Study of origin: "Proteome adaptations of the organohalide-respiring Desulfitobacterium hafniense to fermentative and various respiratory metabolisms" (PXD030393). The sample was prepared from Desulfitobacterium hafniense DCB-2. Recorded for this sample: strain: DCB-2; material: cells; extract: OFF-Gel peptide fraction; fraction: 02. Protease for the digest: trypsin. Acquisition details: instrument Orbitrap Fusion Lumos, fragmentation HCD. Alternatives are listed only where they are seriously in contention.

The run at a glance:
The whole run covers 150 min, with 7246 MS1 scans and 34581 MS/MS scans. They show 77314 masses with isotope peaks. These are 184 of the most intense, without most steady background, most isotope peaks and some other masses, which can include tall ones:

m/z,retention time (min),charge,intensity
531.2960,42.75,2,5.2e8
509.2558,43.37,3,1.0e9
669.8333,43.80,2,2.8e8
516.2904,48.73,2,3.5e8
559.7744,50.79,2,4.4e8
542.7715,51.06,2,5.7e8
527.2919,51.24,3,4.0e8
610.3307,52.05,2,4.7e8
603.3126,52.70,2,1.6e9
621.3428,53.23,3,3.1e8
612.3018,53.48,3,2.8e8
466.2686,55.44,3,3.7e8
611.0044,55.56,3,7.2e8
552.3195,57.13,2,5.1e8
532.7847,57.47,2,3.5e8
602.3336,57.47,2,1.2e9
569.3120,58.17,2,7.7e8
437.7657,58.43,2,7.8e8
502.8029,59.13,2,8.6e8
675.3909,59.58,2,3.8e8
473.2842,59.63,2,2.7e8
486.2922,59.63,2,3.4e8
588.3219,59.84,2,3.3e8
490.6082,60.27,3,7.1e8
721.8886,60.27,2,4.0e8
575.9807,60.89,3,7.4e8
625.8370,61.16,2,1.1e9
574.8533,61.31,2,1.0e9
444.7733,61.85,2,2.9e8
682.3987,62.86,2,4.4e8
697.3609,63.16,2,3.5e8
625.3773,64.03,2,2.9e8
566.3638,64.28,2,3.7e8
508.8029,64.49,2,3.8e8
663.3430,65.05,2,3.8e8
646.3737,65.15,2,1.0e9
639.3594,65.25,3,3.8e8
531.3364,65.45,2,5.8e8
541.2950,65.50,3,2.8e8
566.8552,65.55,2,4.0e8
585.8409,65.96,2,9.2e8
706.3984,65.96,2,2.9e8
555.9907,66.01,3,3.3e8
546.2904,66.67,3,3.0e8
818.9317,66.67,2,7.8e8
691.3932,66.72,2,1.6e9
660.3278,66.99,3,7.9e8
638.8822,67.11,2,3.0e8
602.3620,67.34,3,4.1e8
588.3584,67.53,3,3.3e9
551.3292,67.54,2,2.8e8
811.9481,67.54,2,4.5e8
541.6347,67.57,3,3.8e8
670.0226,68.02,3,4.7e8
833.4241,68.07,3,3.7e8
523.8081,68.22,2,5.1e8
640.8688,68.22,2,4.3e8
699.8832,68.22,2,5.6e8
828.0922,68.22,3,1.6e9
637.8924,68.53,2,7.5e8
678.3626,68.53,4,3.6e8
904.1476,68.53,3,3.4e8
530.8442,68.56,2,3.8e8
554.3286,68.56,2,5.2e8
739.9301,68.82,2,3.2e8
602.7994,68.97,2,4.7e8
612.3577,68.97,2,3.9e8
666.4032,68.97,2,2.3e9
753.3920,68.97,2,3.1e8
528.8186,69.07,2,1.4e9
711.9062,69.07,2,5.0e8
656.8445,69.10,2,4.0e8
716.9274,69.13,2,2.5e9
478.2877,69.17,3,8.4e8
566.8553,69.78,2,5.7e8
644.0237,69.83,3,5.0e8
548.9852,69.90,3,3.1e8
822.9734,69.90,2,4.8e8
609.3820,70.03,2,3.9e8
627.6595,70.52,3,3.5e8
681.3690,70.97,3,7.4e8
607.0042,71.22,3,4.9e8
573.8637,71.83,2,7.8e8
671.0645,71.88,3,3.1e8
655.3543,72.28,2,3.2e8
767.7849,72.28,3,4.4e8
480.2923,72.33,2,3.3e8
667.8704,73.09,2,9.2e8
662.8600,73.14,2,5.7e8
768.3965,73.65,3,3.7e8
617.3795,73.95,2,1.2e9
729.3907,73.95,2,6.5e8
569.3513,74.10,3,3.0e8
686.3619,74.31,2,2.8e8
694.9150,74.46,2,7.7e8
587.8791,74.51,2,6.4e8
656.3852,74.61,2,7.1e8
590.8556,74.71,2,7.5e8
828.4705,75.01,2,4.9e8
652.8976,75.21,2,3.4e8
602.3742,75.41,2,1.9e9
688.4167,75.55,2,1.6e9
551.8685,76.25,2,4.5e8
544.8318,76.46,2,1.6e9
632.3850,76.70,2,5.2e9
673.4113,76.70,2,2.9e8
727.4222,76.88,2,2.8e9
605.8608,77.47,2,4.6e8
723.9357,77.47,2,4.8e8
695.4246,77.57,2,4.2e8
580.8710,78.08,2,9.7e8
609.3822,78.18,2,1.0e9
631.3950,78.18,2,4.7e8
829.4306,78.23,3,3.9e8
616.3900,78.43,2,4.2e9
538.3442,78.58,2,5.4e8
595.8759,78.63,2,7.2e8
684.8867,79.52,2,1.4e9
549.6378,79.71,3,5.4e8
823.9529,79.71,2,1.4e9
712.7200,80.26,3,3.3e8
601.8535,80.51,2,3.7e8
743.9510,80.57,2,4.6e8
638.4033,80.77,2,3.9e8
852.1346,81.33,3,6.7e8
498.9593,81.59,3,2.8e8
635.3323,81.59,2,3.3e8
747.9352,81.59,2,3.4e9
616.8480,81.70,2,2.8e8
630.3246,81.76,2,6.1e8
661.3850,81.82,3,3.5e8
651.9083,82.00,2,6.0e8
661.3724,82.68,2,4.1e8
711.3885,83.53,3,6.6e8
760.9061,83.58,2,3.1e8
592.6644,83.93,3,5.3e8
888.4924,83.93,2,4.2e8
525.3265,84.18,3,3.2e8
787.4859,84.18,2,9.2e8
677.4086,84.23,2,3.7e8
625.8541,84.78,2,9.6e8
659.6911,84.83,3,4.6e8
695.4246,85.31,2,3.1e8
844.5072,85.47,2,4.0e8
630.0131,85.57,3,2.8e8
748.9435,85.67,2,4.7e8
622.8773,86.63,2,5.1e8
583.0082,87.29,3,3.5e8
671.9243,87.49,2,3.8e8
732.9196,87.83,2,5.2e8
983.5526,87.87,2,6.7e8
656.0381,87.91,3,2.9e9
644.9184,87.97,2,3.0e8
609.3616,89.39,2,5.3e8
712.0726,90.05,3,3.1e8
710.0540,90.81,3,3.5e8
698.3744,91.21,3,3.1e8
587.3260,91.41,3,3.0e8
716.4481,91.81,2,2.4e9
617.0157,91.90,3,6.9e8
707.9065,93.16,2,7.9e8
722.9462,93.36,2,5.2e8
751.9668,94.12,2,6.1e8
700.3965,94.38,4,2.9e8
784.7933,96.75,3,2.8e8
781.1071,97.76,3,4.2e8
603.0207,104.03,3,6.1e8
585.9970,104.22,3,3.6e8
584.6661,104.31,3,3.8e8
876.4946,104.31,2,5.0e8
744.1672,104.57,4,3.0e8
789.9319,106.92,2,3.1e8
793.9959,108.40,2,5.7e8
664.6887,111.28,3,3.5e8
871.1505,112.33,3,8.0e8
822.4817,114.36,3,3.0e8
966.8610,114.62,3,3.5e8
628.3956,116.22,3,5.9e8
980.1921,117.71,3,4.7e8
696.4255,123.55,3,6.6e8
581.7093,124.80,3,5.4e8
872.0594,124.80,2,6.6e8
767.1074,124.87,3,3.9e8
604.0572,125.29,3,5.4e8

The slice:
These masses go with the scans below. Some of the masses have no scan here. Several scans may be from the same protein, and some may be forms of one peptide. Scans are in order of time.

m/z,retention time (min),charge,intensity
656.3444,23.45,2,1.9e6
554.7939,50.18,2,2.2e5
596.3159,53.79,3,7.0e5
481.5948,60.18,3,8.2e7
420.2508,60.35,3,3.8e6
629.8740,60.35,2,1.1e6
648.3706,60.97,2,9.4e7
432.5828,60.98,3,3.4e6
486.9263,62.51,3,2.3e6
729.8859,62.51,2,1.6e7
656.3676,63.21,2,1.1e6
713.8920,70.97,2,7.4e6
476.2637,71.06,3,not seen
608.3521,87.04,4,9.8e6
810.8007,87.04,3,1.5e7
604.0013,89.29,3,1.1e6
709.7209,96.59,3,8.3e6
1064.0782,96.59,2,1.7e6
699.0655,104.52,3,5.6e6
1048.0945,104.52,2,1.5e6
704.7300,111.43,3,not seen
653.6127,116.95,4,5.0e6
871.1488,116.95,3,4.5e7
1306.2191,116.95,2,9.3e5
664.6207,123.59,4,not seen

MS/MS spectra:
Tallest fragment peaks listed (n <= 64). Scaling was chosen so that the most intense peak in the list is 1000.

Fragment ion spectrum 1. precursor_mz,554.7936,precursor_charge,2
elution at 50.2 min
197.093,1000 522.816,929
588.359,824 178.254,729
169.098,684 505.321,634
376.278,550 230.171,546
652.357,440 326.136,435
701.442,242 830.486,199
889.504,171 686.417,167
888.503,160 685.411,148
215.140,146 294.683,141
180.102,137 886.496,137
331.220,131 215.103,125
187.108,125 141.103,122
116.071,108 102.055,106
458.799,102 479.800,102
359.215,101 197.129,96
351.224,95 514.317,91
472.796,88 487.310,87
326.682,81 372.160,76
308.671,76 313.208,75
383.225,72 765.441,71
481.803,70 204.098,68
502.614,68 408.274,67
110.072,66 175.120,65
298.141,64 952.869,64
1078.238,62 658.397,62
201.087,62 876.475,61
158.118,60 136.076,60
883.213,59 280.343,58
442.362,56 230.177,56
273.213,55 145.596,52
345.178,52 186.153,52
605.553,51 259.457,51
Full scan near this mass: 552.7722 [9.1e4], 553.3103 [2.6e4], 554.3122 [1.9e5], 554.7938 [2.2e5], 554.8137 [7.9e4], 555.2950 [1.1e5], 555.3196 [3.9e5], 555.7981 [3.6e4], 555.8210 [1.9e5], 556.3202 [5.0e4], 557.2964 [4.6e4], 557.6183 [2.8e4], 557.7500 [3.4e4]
Peak identities:
y1: 376.28
y2: 505.32
y3: 652.36
y4: 765.44
y4²⁺: 383.23
b2: 215.10
y2-H2O: 487.31
y3-CH4SO: 588.36
y4-CH4SO: 701.44
y4-CH4SO²⁺: 351.22
y5-CH4SO: 830.49
y5-H2O: 876.48
b2-H2O: 197.09
b3-H2O: 326.14
a1: 116.07
a2: 187.11
imm. E: 102.06
whole tag: 230.17
Sequences that fit:
* [Acetyl]-TAEIM[Oxidation]EK[TMT6plex] (0.99)
Protein: UPF0342 protein DSY1594 (DSY1594, Q24X59)

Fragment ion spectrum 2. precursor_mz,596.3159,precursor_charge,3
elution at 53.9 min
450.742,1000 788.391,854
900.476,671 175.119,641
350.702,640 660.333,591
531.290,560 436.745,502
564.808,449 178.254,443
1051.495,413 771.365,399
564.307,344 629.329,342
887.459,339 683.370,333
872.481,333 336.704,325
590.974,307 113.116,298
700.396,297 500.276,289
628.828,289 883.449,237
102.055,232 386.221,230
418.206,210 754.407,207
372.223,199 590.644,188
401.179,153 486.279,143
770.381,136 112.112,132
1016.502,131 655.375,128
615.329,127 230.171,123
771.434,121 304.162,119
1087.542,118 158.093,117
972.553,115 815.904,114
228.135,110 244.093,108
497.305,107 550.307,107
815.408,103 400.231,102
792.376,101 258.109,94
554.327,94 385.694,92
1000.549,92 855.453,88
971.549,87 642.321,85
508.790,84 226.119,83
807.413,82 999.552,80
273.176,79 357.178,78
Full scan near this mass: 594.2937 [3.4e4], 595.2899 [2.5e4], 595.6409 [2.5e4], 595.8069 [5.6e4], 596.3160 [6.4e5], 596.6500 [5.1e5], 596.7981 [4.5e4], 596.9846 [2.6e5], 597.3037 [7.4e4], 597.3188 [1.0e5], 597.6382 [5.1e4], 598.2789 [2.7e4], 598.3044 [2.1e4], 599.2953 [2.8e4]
Peak identities:
y1: 175.12
y2: 304.16
y3: 418.21
y4: 531.29
y5: 660.33
y6: 788.39
y7: 887.46
y8: 1016.50
y9: 1087.54
b5: 700.40
b5²⁺: 350.70
b6: 771.43
b6²⁺: 386.22
b7: 900.48
b7²⁺: 450.74
b8: 999.55
b8²⁺: 500.28
b9²⁺: 564.31
b10²⁺: 628.83
y1-NH3: 158.09
y3-NH3: 401.18
y5-H2O: 642.32
y6-H2O: 770.38
y6-NH3: 771.37
y6-H2O²⁺: 385.69
b3-NH3: 497.31
b4-NH3: 554.33
b5-NH3: 683.37
b6-NH3: 754.41
b7-NH3: 883.45
a7: 872.48
a8: 971.55
prec-NH3³⁺: 590.64
internal VQ: 228.14
internal NE: 244.09
internal QE: 258.11
internal EVQ: 357.18
imm. E: 102.06
whole tag: 230.17
b9²⁺ iso1: 564.81
prec-NH3³⁺ iso1: 590.97
b10²⁺ iso1: 629.33
b8 iso1: 1000.55
Sequences that fit:
* [TMT6plex]-RGAGEAEVQEINER (0.99)
Protein: Phospho-2-dehydro-3-deoxyheptonate aldolase (Dhaf_3394, B8FPI0)

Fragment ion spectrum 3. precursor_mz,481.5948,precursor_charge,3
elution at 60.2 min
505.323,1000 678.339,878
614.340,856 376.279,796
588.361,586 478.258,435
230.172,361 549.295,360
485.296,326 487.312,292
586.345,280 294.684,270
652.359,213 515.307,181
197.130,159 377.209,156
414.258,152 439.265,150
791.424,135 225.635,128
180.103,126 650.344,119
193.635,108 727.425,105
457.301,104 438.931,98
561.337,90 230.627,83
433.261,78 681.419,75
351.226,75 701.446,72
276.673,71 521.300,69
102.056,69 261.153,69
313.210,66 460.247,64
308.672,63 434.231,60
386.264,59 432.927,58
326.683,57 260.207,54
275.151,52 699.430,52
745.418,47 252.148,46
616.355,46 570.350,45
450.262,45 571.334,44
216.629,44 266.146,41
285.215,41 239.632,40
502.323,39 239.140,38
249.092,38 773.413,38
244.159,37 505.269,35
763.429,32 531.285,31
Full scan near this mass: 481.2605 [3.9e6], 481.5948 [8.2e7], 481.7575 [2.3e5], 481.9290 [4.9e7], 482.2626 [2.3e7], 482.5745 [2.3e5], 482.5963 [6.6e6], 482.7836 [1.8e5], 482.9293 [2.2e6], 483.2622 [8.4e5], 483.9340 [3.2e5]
Relative to scan 1, the neutral mass is about 334.19 Da heavier. The peaks in common include scan 1's y1, y2 and y3. Shifted by that mass: scan 1's b2 to 549.30 (b3 here).
Peak identities:
y1: 376.28
y2: 505.32
y3: 652.36
y3²⁺: 326.68
b1: 377.21
b2: 478.26
b3: 549.30
b4: 678.34
b5: 791.42
y2-H2O: 487.31
y2-H2O²⁺: 244.16
y3-CH4SO: 588.36
y3-CH4SO²⁺: 294.68
y4-CH4SO: 701.45
b2-CH4SO: 414.26
b2-H2O: 460.25
b3-CH4SO: 485.30
b3-H2O: 531.29
b4-CH4SO: 614.34
b5-CH4SO: 727.43
b5-H2O: 773.41
a2: 450.26
a3: 521.30
a4: 650.34
a5: 763.43
imm. E: 102.06
whole tag: 230.17
Sequences that fit:
* [TMT6plex]-M[Oxidation]TAEIM[Oxidation]EK[TMT6plex] (0.99)
Protein: UPF0342 protein DSY1594 (DSY1594, Q24X59)

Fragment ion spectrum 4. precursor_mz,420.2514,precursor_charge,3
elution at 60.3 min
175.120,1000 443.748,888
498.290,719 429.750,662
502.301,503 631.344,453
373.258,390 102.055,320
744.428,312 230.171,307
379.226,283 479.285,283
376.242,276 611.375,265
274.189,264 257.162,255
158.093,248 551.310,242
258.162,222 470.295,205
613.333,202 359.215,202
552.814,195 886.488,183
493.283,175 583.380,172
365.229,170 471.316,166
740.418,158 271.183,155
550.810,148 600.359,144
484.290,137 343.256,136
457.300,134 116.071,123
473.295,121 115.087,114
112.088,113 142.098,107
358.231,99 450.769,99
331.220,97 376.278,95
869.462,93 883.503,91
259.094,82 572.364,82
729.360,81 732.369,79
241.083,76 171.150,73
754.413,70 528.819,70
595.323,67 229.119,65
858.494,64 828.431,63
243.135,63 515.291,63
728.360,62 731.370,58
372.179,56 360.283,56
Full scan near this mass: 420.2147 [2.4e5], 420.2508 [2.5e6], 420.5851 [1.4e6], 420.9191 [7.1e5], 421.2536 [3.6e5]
Peak identities:
y1: 175.12
y2: 274.19
y3: 373.26
y4: 502.30
y5: 631.34
y6: 744.43
y7²⁺: 450.77
b1: 359.22
b2²⁺: 258.16
b4²⁺: 379.23
b5: 886.49
b5²⁺: 443.75
b6²⁺: 493.28
y1-NH3: 158.09
y2-NH3: 257.16
y4-H2O: 484.29
y5-H2O: 613.33
y7-NH3: 883.50
b2-NH3: 498.29
b3-NH3: 611.38
b4-NH3: 740.42
b5-NH3: 869.46
a1: 331.22
a5: 858.49
internal EV: 229.12
internal EE-H2O: 241.08
internal LE: 243.14
internal EE: 259.09
internal LEE: 372.18
imm. E: 102.06
imm. R-NH3: 112.09
whole tag: 230.17
Sequences that fit:
* [TMT6plex]-ERLEEVVR (0.99)
Protein: Cobyrinic acid ac-diamide synthase (Dhaf_4132, B8FTP9)

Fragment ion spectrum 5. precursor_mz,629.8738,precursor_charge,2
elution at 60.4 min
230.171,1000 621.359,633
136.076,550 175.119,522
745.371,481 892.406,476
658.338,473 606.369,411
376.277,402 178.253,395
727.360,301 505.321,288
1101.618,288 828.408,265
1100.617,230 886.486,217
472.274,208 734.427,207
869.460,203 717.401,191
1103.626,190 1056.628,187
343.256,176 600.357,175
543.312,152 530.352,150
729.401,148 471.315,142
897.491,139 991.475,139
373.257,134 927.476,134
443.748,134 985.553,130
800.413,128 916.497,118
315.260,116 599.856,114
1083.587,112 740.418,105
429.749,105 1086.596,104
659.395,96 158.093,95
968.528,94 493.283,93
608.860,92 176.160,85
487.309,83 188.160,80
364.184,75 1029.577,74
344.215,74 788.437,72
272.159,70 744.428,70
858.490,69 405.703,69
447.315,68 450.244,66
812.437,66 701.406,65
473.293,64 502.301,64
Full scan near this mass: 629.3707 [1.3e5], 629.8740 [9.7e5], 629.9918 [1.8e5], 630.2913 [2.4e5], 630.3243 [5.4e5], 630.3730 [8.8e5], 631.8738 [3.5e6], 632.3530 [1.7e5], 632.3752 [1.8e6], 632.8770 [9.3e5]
Same neutral mass as scan 4, at another charge and at about the same time. Recurring here: that scan's b5, b5²⁺, b6²⁺, y1, y3, y4 and y6.
Peak identities:
y1: 175.12
y3: 373.26
y4: 502.30
y6: 744.43
b5: 886.49
b5²⁺: 443.75
b6: 985.55
b6²⁺: 493.28
y1-NH3: 158.09
b4-NH3: 740.42
b5-NH3: 869.46
b6-NH3: 968.53
a5: 858.49
prec-NH3²⁺: 621.36
whole tag: 230.17
Sequences that fit:
* [TMT6plex]-ERLEEVVR (0.98)
Protein: Cobyrinic acid ac-diamide synthase (Dhaf_4132, B8FTP9)
Likely co-fragmented peptide: [TMT6plex]-NQADSM[Oxidation]VYQTEK[TMT6plex]/3 at m/z 629.99, with y1 376.28, b2 472.27, y2 505.32, b3 543.31, y3 606.37, b4 658.34, y4 734.43, b5 745.37, b6 892.41, y5 897.49, b7 991.48

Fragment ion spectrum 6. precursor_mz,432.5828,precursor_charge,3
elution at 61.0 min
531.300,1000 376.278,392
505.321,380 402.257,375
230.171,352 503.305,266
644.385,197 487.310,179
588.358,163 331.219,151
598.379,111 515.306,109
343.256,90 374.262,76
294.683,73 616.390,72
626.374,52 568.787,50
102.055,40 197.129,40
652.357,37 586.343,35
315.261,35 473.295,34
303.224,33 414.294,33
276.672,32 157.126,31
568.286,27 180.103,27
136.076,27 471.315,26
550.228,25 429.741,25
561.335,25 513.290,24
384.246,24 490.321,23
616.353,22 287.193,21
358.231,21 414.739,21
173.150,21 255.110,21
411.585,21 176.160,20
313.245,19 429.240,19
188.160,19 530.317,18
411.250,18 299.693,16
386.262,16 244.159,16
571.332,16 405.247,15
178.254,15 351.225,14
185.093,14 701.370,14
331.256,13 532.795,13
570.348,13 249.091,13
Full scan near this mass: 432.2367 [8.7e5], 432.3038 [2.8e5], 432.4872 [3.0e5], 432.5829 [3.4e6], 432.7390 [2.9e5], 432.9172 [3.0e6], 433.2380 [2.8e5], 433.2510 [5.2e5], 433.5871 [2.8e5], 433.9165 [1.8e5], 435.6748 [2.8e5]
Relative to scan 3, the neutral mass is about 147.04 Da lighter. The peaks in common include scan 3's y1, y2 and y3. Shifted by that mass: that scan's b2 to 331.22 (b1 here), b3 to 402.26 (b2 here), b4 to 531.30 (b3 here), b5 to 644.39 (b4 here).
Peak identities:
y1: 376.28
y2: 505.32
y3: 652.36
b1: 331.22
b2: 402.26
b3: 531.30
b4: 644.39
y2-H2O: 487.31
y2-H2O²⁺: 244.16
y3-CH4SO: 588.36
b2-H2O: 384.25
b3-H2O: 513.29
b4-H2O: 626.37
a1: 303.22
a2: 374.26
a3: 503.31
a4: 616.39
prec-CH4SO³⁺: 411.25
imm. E: 102.06
whole tag: 230.17
prec-CH4SO³⁺ iso1: 411.59
Sequences that fit:
* [TMT6plex]-TAEIM[Oxidation]EK[TMT6plex] (0.99)
Protein: UPF0342 protein DSY1594 (DSY1594, Q24X59)

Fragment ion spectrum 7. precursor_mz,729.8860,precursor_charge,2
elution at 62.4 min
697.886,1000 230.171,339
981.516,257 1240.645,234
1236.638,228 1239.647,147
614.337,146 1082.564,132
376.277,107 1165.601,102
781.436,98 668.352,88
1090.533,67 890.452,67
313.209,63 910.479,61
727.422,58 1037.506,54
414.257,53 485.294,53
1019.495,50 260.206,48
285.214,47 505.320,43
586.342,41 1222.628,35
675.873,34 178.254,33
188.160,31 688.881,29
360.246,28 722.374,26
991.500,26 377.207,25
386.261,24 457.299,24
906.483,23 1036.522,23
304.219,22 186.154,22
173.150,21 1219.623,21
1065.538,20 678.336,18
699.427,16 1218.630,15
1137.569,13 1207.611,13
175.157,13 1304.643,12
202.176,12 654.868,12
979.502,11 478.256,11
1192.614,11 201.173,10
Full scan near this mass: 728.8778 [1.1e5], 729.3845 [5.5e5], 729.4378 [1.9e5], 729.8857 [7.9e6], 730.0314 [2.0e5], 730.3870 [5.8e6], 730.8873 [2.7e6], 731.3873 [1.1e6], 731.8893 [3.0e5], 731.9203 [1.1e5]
Relative to scan 3, the neutral mass is about 15.99 Da heavier. Recurring here: scan 3's b1, b2, b4, y1 and y2. Shifted by that mass: scan 3's y3 to 668.35.
Peak identities:
y1: 376.28
y2: 505.32
y3: 668.35
y4: 781.44
y5: 910.48
y6: 981.52
y7: 1082.56
b1: 377.21
b2: 478.26
b4: 678.34
y7-NH3: 1065.54
b2-CH4SO: 414.26
b3-CH4SO: 485.29
b4-CH4SO: 614.34
b5-CH4SO: 727.42
b6-CH4SO: 890.45
b7-CH4SO: 1019.50
prec-CH4SO²⁺: 697.89
whole tag: 230.17
Sequences that fit:
* [TMT6plex]-M[Oxidation]TAEIM[Dioxidation]EK[TMT6plex] (0.90)
Protein: UPF0342 protein DSY1594 (DSY1594, Q24X59)

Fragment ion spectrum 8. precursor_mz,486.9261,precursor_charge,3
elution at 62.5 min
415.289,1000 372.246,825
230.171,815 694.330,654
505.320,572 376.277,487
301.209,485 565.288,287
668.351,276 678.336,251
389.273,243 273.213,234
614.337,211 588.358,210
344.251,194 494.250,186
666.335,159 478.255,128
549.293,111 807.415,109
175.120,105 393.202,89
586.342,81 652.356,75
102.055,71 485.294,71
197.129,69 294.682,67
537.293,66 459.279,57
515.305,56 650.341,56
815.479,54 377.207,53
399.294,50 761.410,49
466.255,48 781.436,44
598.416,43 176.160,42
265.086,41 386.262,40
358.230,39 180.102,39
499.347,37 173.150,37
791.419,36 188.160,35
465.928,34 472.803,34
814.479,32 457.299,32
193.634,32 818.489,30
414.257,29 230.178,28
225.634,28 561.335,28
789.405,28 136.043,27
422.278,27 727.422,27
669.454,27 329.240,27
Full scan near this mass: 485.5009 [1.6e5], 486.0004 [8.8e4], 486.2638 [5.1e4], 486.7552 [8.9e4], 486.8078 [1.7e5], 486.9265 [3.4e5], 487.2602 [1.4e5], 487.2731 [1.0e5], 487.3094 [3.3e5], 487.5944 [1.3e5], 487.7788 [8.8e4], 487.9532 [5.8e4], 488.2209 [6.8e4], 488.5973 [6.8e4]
Same neutral mass as scan 7, at another charge and at about the same time. The peaks in common include scan 7's b1, b2, b4, y1, y2, y3 and y4.
Peak identities:
y1: 376.28
y2: 505.32
y3: 668.35
y4: 781.44
b1: 377.21
b2: 478.26
b3: 549.29
b4: 678.34
b5: 791.42
y3-H2O: 650.34
b2-CH4SO: 414.26
b3-CH4SO: 485.29
b4-CH4SO: 614.34
b5-CH4SO: 727.42
imm. E: 102.06
whole tag: 230.17
Sequences that fit:
* [TMT6plex]-M[Oxidation]TAEIM[Dioxidation]EK[TMT6plex] (0.90)
Protein: UPF0342 protein DSY1594 (DSY1594, Q24X59)

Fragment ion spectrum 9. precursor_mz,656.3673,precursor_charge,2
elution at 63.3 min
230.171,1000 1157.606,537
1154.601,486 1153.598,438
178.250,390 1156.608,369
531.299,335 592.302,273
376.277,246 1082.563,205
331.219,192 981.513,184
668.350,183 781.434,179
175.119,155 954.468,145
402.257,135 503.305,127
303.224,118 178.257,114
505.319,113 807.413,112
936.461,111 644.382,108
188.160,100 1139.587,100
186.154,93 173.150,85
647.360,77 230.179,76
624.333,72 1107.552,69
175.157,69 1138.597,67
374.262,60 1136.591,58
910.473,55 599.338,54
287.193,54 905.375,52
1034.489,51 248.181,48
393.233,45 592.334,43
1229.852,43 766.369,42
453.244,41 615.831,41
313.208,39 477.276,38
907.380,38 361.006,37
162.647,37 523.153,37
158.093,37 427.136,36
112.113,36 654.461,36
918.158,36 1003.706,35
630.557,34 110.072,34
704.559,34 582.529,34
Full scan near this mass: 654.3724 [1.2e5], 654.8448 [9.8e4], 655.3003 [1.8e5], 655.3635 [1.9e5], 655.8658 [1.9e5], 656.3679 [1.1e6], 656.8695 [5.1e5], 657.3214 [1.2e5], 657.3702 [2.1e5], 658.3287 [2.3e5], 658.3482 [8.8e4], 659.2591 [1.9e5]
Compared with scan 6, the neutral mass is about 15.99 Da heavier. Recurring here: that scan's b1, b2, b3, b4, y1 and y2. Moved by the same mass: that scan's y3 to 668.35.
Peak identities:
y1: 376.28
y2: 505.32
y3: 668.35
y4: 781.43
y5: 910.47
y6: 981.51
b1: 331.22
b2: 402.26
b3: 531.30
b4: 644.38
b5: 807.41
b6: 936.46
a1: 303.22
a2: 374.26
a3: 503.31
prec-H2O²⁺: 647.36
whole tag: 230.17
Sequences that fit:
* [TMT6plex]-TAEIM[Dioxidation]EK[TMT6plex] (0.90)
Protein: UPF0342 protein DSY1594 (DSY1594, Q24X59)

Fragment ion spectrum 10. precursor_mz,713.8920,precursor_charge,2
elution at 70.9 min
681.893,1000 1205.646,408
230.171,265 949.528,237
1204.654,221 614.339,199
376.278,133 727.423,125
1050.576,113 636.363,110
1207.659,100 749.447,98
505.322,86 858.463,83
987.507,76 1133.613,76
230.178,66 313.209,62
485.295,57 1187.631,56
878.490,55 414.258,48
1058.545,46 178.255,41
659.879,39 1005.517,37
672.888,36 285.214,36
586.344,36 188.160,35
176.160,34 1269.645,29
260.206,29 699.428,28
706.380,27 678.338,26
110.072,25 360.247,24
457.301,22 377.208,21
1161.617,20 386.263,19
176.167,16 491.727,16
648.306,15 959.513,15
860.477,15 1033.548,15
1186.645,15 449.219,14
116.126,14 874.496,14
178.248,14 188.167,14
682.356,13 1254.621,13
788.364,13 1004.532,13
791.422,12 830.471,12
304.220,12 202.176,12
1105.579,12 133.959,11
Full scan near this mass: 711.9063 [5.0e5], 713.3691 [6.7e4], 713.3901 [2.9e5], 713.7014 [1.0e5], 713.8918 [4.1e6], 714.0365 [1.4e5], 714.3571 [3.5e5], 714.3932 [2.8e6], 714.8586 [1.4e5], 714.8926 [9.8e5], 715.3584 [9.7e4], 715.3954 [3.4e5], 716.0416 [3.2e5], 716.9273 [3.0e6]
Compared with scan 3, the neutral mass is about 15.99 Da lighter. Recurring here: scan 3's b1, b4, b5, y1 and y2. Shifted by that mass: scan 3's y3 to 636.36.
Peak identities:
y1: 376.28
y2: 505.32
y3: 636.36
y4: 749.45
y5: 878.49
y6: 949.53
y7: 1050.58
b1: 377.21
b4: 678.34
b5: 791.42
y5-H2O: 860.48
y7-NH3: 1033.55
b2-CH4SO: 414.26
b3-CH4SO: 485.30
b4-CH4SO: 614.34
b5-CH4SO: 727.42
b6-CH4SO: 858.46
b7-CH4SO: 987.51
prec-CH4SO²⁺: 681.89
whole tag: 230.17
Sequences that fit:
* [TMT6plex]-M[Oxidation]TAEIMEK[TMT6plex] (0.99)
Protein: UPF0342 protein DSY1594 (DSY1594, Q24X59)

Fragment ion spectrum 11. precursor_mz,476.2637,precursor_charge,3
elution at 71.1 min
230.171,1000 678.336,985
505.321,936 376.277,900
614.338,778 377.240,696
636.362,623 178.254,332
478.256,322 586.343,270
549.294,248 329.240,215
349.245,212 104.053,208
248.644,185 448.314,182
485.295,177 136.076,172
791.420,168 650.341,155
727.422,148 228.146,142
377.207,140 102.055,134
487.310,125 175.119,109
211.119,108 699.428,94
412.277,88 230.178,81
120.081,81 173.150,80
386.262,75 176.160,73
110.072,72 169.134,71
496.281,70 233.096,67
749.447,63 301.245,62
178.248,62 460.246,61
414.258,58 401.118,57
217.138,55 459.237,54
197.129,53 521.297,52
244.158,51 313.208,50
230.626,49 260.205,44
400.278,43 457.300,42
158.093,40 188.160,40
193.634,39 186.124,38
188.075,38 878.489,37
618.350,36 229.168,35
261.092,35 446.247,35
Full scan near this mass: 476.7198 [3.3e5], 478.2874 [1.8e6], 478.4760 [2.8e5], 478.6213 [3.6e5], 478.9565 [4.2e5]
The same neutral mass as scan 10, at another charge and at about the same time. Shared peaks include scan 10's b1, b4, b5, y1, y2, y3, y4 and y5.
Peak identities:
y1: 376.28
y2: 505.32
y3: 636.36
y4: 749.45
y5: 878.49
b1: 377.21
b2: 478.26
b3: 549.29
b4: 678.34
b5: 791.42
y2-H2O: 487.31
y2-H2O²⁺: 244.16
y3-H2O: 618.35
b2-CH4SO: 414.26
b2-H2O: 460.25
b3-CH4SO: 485.30
b4-CH4SO: 614.34
b5-CH4SO: 727.42
a3: 521.30
a4: 650.34
internal ME-CO: 233.10
internal ME: 261.09
imm. E: 102.06
imm. M: 104.05
whole tag: 230.17
Sequences that fit:
* [TMT6plex]-M[Oxidation]TAEIMEK[TMT6plex] (0.99)
Protein: UPF0342 protein DSY1594 (DSY1594, Q24X59)

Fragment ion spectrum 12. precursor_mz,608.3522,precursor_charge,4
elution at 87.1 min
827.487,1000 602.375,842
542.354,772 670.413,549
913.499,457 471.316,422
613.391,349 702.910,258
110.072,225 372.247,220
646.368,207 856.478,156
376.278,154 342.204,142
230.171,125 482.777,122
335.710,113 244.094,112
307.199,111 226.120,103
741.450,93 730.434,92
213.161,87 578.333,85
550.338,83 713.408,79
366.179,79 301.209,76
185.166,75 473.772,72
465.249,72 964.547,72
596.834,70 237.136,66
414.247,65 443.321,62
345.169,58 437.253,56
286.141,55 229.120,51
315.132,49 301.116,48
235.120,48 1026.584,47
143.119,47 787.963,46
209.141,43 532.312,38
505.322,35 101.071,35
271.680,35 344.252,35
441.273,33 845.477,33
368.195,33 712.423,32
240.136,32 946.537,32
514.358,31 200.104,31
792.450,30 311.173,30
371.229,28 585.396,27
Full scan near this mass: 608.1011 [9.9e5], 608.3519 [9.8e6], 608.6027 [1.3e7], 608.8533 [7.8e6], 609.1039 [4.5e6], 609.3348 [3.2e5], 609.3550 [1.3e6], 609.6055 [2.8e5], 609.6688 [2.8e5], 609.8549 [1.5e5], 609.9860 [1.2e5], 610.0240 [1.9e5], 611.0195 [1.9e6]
Peak identities:
y1: 376.28
y2: 505.32
y3: 602.38
y4: 730.43
y5: 827.49
y5²⁺: 414.25
y6: 964.55
y6²⁺: 482.78
y7²⁺: 532.31
y8²⁺: 596.83
y9²⁺: 646.37
y10²⁺: 702.91
y12²⁺: 787.96
y13²⁺: 845.48
b1: 301.21
b2: 372.25
b3: 471.32
b4: 542.35
b5: 613.39
b6: 670.41
b7: 741.45
b8: 856.48
b9: 913.50
b10: 1026.58
y4-H2O: 712.42
y4-NH3: 713.41
y6-H2O: 946.54
y6-H2O²⁺: 473.77
a2: 344.25
a3: 443.32
a4: 514.36
a5: 585.40
internal IV-CO: 185.17
internal AAG: 200.10
internal VH-CO: 209.14
internal IV: 213.16
internal PQ: 226.12
internal VE: 229.12
internal HP: 235.12
internal VH: 237.14
internal GAD: 244.09
internal DGI: 286.14
internal GADG: 301.12
internal AGAD: 315.13
internal IVE: 342.20
internal EVH: 366.18
internal IVEV: 441.27
internal VEVH: 465.25
imm. Q: 101.07
imm. H: 110.07
whole tag: 230.17
Sequences that fit:
* [TMT6plex]-AAVAAGADGIIVEVHPQPEK[TMT6plex] (0.99)
Protein: Phospho-2-dehydro-3-deoxyheptonate aldolase (Dhaf_3394, B8FPI0)

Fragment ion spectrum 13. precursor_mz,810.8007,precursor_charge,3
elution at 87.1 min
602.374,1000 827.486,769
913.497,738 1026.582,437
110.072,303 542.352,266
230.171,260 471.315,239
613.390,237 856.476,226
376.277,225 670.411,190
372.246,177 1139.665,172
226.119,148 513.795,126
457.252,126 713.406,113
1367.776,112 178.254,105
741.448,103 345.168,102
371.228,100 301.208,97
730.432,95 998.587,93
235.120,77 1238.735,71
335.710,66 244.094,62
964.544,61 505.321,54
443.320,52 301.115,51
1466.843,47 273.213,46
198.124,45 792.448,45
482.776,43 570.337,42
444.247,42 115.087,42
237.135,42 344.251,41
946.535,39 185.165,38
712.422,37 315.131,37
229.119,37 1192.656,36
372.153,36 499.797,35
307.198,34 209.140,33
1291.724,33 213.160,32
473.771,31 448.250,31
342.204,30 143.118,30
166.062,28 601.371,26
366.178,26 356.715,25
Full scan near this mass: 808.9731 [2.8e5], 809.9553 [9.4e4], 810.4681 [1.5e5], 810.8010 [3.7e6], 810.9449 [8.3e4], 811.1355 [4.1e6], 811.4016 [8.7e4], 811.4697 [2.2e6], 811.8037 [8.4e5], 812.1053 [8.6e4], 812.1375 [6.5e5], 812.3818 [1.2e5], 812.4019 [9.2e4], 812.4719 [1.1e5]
The same neutral mass as scan 12, in a different charge state and at about the same time. Recurring here: scan 12's b10, y1, y2, y3, y4, y5, y6 and y6²⁺.
Peak identities:
y1: 376.28
y2: 505.32
y3: 602.37
y4: 730.43
y5: 827.49
y6: 964.54
y6²⁺: 482.78
y8: 1192.66
y9: 1291.72
b1: 301.21
b2: 372.25
b3: 471.32
b4: 542.35
b5: 613.39
b6: 670.41
b7: 741.45
b8: 856.48
b9: 913.50
b10: 1026.58
b11: 1139.67
b12: 1238.74
b13: 1367.78
b14: 1466.84
y4-H2O: 712.42
y4-NH3: 713.41
y4-H2O²⁺: 356.72
y6-H2O: 946.54
y6-H2O²⁺: 473.77
a1: 273.21
a2: 344.25
a3: 443.32
a10: 998.59
internal IV-CO: 185.17
internal PQ-CO: 198.12
internal VH-CO: 209.14
internal IV: 213.16
internal PQ: 226.12
internal VE: 229.12
internal HP: 235.12
internal VH: 237.14
internal GAD: 244.09
internal GADG: 301.12
internal AGAD: 315.13
internal IVE: 342.20
internal EVH: 366.18
imm. H: 110.07
whole tag: 230.17
Sequences that fit:
* [TMT6plex]-AAVAAGADGIIVEVHPQPEK[TMT6plex] (0.99)
Protein: Phospho-2-dehydro-3-deoxyheptonate aldolase (Dhaf_3394, B8FPI0)

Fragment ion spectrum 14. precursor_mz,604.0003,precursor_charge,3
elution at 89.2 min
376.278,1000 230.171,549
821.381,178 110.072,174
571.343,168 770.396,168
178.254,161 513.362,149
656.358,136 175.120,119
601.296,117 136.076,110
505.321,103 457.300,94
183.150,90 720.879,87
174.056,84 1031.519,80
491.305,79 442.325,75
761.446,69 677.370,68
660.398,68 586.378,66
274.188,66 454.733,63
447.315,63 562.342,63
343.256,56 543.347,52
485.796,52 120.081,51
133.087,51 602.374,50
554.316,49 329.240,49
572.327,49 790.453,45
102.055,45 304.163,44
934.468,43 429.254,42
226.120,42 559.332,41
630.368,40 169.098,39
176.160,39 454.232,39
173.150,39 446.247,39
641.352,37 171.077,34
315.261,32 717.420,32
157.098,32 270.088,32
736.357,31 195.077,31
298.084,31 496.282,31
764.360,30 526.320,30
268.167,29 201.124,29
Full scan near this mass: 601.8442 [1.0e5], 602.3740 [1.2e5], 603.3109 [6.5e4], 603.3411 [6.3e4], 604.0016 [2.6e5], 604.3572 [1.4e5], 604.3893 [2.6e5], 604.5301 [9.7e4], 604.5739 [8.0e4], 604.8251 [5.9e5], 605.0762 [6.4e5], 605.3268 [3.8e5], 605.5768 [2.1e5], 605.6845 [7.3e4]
Peak identities:
y1: 376.28
y2: 505.32
y3: 562.34
y4: 677.37
y5: 790.45
b3: 641.35
b4: 770.40
b5²⁺: 454.23
imm. E: 102.06
imm. H: 110.07
imm. F: 120.08
imm. Y: 136.08
whole tag: 230.17
Sequences that fit:
* [TMT6plex]-YTFEHLLN[Deamidated]GEK[TMT6plex] (0.90)
Protein: Cobyrinic acid ac-diamide synthase (Dhaf_4132, B8FTP9)

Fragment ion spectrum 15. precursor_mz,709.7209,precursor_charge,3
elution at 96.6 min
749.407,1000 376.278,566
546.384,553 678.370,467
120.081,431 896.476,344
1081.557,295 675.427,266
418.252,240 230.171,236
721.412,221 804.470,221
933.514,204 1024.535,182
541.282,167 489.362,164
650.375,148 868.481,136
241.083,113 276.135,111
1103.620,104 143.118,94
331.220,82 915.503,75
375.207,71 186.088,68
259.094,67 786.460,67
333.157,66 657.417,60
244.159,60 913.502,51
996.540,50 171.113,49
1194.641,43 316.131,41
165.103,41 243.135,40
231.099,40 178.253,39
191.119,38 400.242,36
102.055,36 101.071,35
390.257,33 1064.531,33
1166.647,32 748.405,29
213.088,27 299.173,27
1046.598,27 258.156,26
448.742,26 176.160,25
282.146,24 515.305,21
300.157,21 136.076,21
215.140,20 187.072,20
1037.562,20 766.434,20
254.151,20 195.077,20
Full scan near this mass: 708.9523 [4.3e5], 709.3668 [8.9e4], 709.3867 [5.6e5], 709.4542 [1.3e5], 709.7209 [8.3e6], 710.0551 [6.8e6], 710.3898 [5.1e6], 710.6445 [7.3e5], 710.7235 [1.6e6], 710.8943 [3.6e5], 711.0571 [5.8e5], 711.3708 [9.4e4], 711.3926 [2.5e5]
Peak identities:
y1: 376.28
y2: 489.36
y3: 546.38
y4: 675.43
y5: 804.47
y6: 933.51
y7: 1046.60
y8: 1103.62
b1: 331.22
b2: 418.25
b3: 515.31
b4: 678.37
b5: 749.41
b6: 896.48
b7: 1024.54
b8: 1081.56
b9: 1194.64
y4-H2O: 657.42
y5-H2O: 786.46
y6-H2O: 915.50
b2-H2O: 400.24
b8-NH3: 1064.53
a2: 390.26
a4: 650.38
a5: 721.41
a6: 868.48
a7: 996.54
a9: 1166.65
internal GL-CO: 143.12
internal GL: 171.11
internal QG: 186.09
internal EG: 187.07
internal LE-CO: 215.14
internal EE-CO: 231.10
internal EE-H2O: 241.08
internal LE: 243.14
internal EE: 259.09
internal FQ: 276.14
internal GLE-H2O: 282.15
internal QGL: 299.17
internal GLE: 300.16
internal FQG: 333.16
imm. Q: 101.07
imm. E: 102.06
imm. F: 120.08
imm. Y: 136.08
whole tag: 230.17
Sequences that fit:
* [TMT6plex]-TSPYAFQGLEEEGLK[TMT6plex] (0.99)
Protein: Phospho-2-dehydro-3-deoxyheptonate aldolase (Dhaf_3394, B8FPI0)

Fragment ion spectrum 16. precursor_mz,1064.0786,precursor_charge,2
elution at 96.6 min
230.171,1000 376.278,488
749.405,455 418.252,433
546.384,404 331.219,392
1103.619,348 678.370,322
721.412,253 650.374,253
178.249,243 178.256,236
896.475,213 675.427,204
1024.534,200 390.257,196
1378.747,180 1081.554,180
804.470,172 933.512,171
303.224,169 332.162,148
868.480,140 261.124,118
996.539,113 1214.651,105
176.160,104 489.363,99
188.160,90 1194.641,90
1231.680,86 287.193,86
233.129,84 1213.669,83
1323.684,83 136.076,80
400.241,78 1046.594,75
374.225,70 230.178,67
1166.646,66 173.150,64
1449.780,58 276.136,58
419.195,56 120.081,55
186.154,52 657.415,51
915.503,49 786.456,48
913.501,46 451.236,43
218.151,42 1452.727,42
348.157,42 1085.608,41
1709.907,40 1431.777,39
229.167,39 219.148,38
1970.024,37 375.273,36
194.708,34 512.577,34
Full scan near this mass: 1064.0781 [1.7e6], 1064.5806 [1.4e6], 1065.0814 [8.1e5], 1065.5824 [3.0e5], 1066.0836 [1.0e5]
The same neutral mass as scan 15, in a different charge state and at about the same time. Recurring here: scan 15's y1, y2, y3, y4, y5, y6, y7 and y8.
Peak identities:
y1: 376.28
y2: 489.36
y3: 546.38
y4: 675.43
y5: 804.47
y6: 933.51
y7: 1046.59
y8: 1103.62
y9: 1231.68
y10: 1378.75
y11: 1449.78
y13: 1709.91
b1: 331.22
b2: 418.25
b4: 678.37
b5: 749.41
b6: 896.48
b7: 1024.53
b8: 1081.55
b9: 1194.64
b10: 1323.68
b11: 1452.73
y4-H2O: 657.42
y5-H2O: 786.46
y6-H2O: 915.50
y8-H2O: 1085.61
y9-H2O: 1213.67
y9-NH3: 1214.65
y11-H2O: 1431.78
b2-H2O: 400.24
a1: 303.22
a2: 390.26
a4: 650.37
a5: 721.41
a6: 868.48
a7: 996.54
a9: 1166.65
internal PY-CO: 233.13
internal PY: 261.12
internal FQ: 276.14
internal PYA: 332.16
internal SPY: 348.16
internal SPYA: 419.20
imm. F: 120.08
imm. Y: 136.08
whole tag: 230.17
Sequences that fit:
* [TMT6plex]-TSPYAFQGLEEEGLK[TMT6plex] (0.99)
Protein: Phospho-2-dehydro-3-deoxyheptonate aldolase (Dhaf_3394, B8FPI0)

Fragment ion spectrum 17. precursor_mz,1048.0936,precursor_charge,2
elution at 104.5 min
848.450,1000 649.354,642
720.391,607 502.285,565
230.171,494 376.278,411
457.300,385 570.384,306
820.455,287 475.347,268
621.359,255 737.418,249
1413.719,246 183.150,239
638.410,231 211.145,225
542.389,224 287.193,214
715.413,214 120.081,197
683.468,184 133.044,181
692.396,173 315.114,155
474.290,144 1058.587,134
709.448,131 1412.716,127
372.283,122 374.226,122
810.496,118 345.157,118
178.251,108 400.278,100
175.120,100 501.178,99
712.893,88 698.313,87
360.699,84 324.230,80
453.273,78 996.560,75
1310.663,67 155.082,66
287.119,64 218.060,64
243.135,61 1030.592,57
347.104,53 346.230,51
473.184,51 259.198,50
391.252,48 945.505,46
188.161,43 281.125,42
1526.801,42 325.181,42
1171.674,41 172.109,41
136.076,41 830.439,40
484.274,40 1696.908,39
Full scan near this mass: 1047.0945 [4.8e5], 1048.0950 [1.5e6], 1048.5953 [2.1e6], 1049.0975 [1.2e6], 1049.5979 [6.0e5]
Peak identities:
y1: 175.12
y6: 715.41
y7: 830.44
y14: 1412.72
b1: 287.19
b2: 400.28
b3: 457.30
b4: 570.38
b5: 683.47
a1: 259.20
a2: 372.28
a4: 542.39
internal ILP: 324.23
whole tag: 230.17
Sequences that fit:
* [TMT6plex]-GIGILPGGSGVQDLANIER (0.90)
Protein: Cobyrinic acid ac-diamide synthase (Dhaf_4132, B8FTP9)

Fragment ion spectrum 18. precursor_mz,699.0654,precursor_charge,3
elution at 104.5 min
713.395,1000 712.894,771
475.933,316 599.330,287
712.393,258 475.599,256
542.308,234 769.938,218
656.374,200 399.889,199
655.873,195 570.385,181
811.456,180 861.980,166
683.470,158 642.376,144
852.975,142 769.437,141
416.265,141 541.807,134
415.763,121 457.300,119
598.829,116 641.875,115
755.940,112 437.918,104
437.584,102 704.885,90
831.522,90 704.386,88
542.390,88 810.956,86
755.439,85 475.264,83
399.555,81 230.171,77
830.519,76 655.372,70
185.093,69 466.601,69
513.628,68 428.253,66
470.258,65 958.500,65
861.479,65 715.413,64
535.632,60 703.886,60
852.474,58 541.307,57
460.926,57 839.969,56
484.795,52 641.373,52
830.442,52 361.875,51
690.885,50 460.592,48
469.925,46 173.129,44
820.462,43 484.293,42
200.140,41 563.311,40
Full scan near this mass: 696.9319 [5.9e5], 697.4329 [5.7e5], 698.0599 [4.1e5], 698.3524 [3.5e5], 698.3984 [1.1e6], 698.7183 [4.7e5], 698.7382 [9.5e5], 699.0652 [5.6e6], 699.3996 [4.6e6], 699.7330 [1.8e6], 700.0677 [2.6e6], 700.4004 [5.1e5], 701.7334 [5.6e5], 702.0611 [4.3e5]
The same neutral mass as scan 17, at another charge and at about the same time. Recurring here: that scan's b3, b4, b5, y6 and y7.
Peak identities:
y6: 715.41
y7: 830.44
y8: 958.50
b3: 457.30
b4: 570.39
b5: 683.47
a4: 542.39
whole tag: 230.17
Sequences that fit:
* [TMT6plex]-GIGILPGGSGVQDLANIER (0.90)
Protein: Cobyrinic acid ac-diamide synthase (Dhaf_4132, B8FTP9)

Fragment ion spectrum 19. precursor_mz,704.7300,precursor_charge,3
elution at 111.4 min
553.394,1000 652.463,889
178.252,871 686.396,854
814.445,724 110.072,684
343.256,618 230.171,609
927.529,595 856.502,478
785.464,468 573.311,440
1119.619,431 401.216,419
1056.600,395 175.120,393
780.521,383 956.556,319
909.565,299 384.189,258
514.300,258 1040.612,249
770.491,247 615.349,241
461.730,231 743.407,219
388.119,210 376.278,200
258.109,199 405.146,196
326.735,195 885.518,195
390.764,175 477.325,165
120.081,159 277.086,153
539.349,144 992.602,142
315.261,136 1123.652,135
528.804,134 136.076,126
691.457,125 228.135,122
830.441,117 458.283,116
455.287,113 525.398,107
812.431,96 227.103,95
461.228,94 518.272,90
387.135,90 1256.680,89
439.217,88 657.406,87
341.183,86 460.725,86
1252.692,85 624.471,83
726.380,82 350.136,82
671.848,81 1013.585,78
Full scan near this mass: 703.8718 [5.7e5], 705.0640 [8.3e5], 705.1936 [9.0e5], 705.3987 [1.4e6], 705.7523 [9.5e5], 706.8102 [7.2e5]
Peak identities:
y1: 175.12
y6: 657.41
y7: 770.49
y8: 885.52
y9: 956.56
y10: 1119.62
y11: 1256.68
b3: 573.31
b4: 686.40
b5: 785.46
b6: 856.50
b10²⁺: 671.85
internal YAD: 350.14
imm. H: 110.07
imm. Y: 136.08
whole tag: 230.17
Sequences that fit:
* [TMT6plex]-DVELVAHYADILQIGAR (0.99)
Protein: Phospho-2-dehydro-3-deoxyheptonate aldolase (Dhaf_3394, B8FPI0)

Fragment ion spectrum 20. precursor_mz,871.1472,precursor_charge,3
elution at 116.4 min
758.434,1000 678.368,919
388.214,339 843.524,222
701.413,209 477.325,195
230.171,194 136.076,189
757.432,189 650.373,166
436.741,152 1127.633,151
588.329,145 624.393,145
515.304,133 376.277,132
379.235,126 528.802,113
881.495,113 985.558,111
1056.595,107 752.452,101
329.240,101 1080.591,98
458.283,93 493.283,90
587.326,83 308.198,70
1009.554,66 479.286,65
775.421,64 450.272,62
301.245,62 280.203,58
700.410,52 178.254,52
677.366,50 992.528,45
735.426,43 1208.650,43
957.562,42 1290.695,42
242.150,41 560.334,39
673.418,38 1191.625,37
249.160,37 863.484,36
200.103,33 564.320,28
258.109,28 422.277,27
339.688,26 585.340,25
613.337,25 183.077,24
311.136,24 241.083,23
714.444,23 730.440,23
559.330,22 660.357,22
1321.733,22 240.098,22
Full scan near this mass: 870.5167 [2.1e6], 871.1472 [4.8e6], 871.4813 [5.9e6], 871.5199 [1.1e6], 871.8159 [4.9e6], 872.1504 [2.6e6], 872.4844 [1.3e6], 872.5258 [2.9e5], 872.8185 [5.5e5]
Peak identities:
y1: 376.28
y2: 477.33
y3: 624.39
y4: 752.45
y5: 881.50
y6: 1009.55
y7: 1080.59
y8: 1208.65
y9: 1321.73
b1: 329.24
b2: 458.28
b3: 515.30
b4: 678.37
b5: 775.42
b7: 985.56
b8: 1056.60
b9: 1127.63
b10: 1290.70
y4-NH3: 735.43
y5-H2O: 863.48
y6-NH3: 992.53
y8-NH3: 1191.63
b4-H2O: 660.36
a1: 301.25
a4: 650.37
a7: 957.56
internal QA: 200.10
internal QE-H2O: 240.10
internal LQ: 242.15
internal QE: 258.11
internal PPI: 308.20
internal PPIA: 379.24
internal PPIAA: 450.27
internal PPIAAY: 613.34
imm. Y: 136.08
whole tag: 230.17
Sequences that fit:
* [TMT6plex]-VEGYPPIAAYLQAQEQFTK[TMT6plex] (0.99)
Protein: UPF0342 protein DSY1594 (DSY1594, Q24X59)

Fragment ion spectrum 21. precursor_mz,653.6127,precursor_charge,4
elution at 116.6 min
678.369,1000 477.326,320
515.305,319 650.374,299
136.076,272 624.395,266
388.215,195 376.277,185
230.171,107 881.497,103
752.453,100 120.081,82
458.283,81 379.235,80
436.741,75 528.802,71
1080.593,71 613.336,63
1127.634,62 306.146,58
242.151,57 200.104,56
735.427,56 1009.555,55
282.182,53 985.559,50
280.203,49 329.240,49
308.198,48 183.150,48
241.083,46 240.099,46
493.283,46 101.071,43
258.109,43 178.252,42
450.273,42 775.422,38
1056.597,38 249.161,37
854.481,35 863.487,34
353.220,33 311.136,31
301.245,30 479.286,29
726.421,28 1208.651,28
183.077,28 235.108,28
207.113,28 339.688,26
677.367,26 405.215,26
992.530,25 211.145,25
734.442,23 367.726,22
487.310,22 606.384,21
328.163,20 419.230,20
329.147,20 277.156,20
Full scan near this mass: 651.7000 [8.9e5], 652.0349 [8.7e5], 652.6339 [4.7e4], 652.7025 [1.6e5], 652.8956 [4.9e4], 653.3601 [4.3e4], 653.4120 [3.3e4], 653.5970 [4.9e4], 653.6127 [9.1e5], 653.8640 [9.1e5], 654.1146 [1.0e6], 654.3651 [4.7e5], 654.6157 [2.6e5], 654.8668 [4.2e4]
Same neutral mass as scan 20, at another charge and at about the same time. The peaks in common include scan 20's y1, y2, y3, y4, y5, y6, y7 and y8.
Peak identities:
y1: 376.28
y2: 477.33
y3: 624.40
y4: 752.45
y5: 881.50
y6: 1009.56
y7: 1080.59
y8: 1208.65
b1: 329.24
b2: 458.28
b3: 515.31
b4: 678.37
b5: 775.42
b7: 985.56
b8: 1056.60
b9: 1127.63
y3-H2O: 606.38
y4-H2O: 734.44
y4-NH3: 735.43
y4-H2O²⁺: 367.73
y5-H2O: 863.49
y6-NH3: 992.53
a1: 301.25
a3: 487.31
a4: 650.37
internal PI-CO: 183.15
internal QA: 200.10
internal AY-CO: 207.11
internal PI: 211.15
internal AY: 235.11
internal QE-H2O: 240.10
internal LQ: 242.15
internal YL-CO: 249.16
internal QE: 258.11
internal YL: 277.16
internal PIA: 282.18
internal AAY: 306.15
internal PPI: 308.20
internal AQE-H2O: 311.14
internal QAQ: 328.16
internal AQE: 329.15
internal PIAA: 353.22
internal PPIA: 379.24
internal YLQ: 405.22
internal IAAY: 419.23
internal PPIAA: 450.27
internal PPIAAY: 613.34
imm. Q: 101.07
imm. F: 120.08
imm. Y: 136.08
whole tag: 230.17
Sequences that fit:
* [TMT6plex]-VEGYPPIAAYLQAQEQFTK[TMT6plex] (0.99)
Protein: UPF0342 protein DSY1594 (DSY1594, Q24X59)

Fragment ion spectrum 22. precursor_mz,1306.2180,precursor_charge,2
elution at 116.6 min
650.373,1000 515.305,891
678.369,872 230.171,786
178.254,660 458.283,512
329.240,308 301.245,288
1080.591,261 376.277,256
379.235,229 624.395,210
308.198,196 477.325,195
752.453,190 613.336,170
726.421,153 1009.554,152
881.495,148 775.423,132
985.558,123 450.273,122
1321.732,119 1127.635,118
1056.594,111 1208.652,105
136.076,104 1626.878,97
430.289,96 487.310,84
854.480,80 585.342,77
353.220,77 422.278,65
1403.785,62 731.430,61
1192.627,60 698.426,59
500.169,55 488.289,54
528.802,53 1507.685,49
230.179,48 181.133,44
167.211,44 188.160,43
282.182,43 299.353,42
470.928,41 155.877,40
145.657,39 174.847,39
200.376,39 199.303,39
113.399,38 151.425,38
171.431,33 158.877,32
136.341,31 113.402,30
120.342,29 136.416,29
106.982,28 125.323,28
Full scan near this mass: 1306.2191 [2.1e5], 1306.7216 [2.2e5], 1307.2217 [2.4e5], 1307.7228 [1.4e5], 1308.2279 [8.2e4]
The same neutral mass as scan 21, at another charge and at about the same time. The peaks in common include scan 21's y1, y2, y3, y4, y5, y6, y7 and y8.
Peak identities:
y1: 376.28
y2: 477.33
y3: 624.40
y4: 752.45
y5: 881.50
y6: 1009.55
y7: 1080.59
y8: 1208.65
y9: 1321.73
y12: 1626.88
b1: 329.24
b2: 458.28
b3: 515.31
b4: 678.37
b5: 775.42
b7: 985.56
b8: 1056.59
b9: 1127.64
b11: 1403.79
a1: 301.25
a2: 430.29
a3: 487.31
a4: 650.37
internal PIA: 282.18
internal PPI: 308.20
internal PIAA: 353.22
internal PPIA: 379.24
internal PPIAA: 450.27
internal PPIAAY: 613.34
imm. Y: 136.08
whole tag: 230.17
Sequences that fit:
* [TMT6plex]-VEGYPPIAAYLQAQEQFTK[TMT6plex] (0.99)
Protein: UPF0342 protein DSY1594 (DSY1594, Q24X59)

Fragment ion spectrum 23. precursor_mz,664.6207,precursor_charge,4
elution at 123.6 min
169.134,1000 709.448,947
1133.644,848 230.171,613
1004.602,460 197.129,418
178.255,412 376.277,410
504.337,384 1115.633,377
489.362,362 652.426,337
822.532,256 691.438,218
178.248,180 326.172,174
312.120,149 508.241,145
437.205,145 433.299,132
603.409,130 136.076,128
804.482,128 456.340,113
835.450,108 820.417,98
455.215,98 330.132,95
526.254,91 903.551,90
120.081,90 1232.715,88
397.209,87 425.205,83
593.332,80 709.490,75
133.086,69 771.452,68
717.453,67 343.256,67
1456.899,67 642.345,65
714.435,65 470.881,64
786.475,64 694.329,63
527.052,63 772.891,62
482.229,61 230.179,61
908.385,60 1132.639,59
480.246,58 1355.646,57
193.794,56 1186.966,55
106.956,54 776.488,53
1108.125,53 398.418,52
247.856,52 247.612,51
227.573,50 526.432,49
Peak identities: nothing assigned
Sequences that fit: no reliable match

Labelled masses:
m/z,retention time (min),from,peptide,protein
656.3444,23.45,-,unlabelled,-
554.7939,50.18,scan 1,[Acetyl]-TAEIM[Oxidation]EK[TMT6plex],DSY1594
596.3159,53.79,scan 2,[TMT6plex]-RGAGEAEVQEINER,Phospho-2-dehydro-3-deoxyheptonate aldolase (B8FPI0)
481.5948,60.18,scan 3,[TMT6plex]-M[Oxidation]TAEIM[Oxidation]EK[TMT6plex],DSY1594
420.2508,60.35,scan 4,[TMT6plex]-ERLEEVVR,Cobyrinic acid ac-diamide synthase (B8FTP9)
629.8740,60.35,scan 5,[TMT6plex]-ERLEEVVR,Cobyrinic acid ac-diamide synthase (B8FTP9)
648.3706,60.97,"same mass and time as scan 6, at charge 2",[TMT6plex]-TAEIM[Oxidation]EK[TMT6plex],DSY1594
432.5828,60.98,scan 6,[TMT6plex]-TAEIM[Oxidation]EK[TMT6plex],DSY1594
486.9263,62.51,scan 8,[TMT6plex]-M[Oxidation]TAEIM[Dioxidation]EK[TMT6plex],DSY1594
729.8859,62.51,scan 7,[TMT6plex]-M[Oxidation]TAEIM[Dioxidation]EK[TMT6plex],DSY1594
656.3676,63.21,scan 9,[TMT6plex]-TAEIM[Dioxidation]EK[TMT6plex],DSY1594
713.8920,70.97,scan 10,[TMT6plex]-M[Oxidation]TAEIMEK[TMT6plex],DSY1594
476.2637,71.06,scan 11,[TMT6plex]-M[Oxidation]TAEIMEK[TMT6plex],DSY1594
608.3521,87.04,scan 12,[TMT6plex]-AAVAAGADGIIVEVHPQPEK[TMT6plex],Phospho-2-dehydro-3-deoxyheptonate aldolase (B8FPI0)
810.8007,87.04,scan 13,[TMT6plex]-AAVAAGADGIIVEVHPQPEK[TMT6plex],Phospho-2-dehydro-3-deoxyheptonate aldolase (B8FPI0)
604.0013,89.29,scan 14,[TMT6plex]-YTFEHLLN[Deamidated]GEK[TMT6plex],Cobyrinic acid ac-diamide synthase (B8FTP9)
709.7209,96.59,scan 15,[TMT6plex]-TSPYAFQGLEEEGLK[TMT6plex],Phospho-2-dehydro-3-deoxyheptonate aldolase (B8FPI0)
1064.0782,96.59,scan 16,[TMT6plex]-TSPYAFQGLEEEGLK[TMT6plex],Phospho-2-dehydro-3-deoxyheptonate aldolase (B8FPI0)
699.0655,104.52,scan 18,[TMT6plex]-GIGILPGGSGVQDLANIER,Cobyrinic acid ac-diamide synthase (B8FTP9)
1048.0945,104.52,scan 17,[TMT6plex]-GIGILPGGSGVQDLANIER,Cobyrinic acid ac-diamide synthase (B8FTP9)
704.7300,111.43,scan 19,[TMT6plex]-DVELVAHYADILQIGAR,Phospho-2-dehydro-3-deoxyheptonate aldolase (B8FPI0)
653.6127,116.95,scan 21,[TMT6plex]-VEGYPPIAAYLQAQEQFTK[TMT6plex],DSY1594
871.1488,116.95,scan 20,[TMT6plex]-VEGYPPIAAYLQAQEQFTK[TMT6plex],DSY1594
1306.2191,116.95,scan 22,[TMT6plex]-VEGYPPIAAYLQAQEQFTK[TMT6plex],DSY1594
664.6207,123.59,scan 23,unlabelled,-

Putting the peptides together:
- Scans 1, 3, 6, 7, 8, 9, 10, 11, 20, 21 and 22: 3 peptides of UPF0342 protein DSY1594 (DSY1594, Q24X59). These scans cover residues 1-8 and 77-95 of its 131 residues.
- Scans 2, 12, 13, 15, 16 and 19: 4 peptides of Phospho-2-dehydro-3-deoxyheptonate aldolase (Dhaf_3394, B8FPI0). These scans cover residues 7-20, 134-148, 170-186 and 286-305 of its 342 residues.
- Scans 4, 5, 14, 17 and 18: 3 peptides of Cobyrinic acid ac-diamide synthase (Dhaf_4132, B8FTP9). These scans cover residues 83-93 and 105-131 of its 294 residues.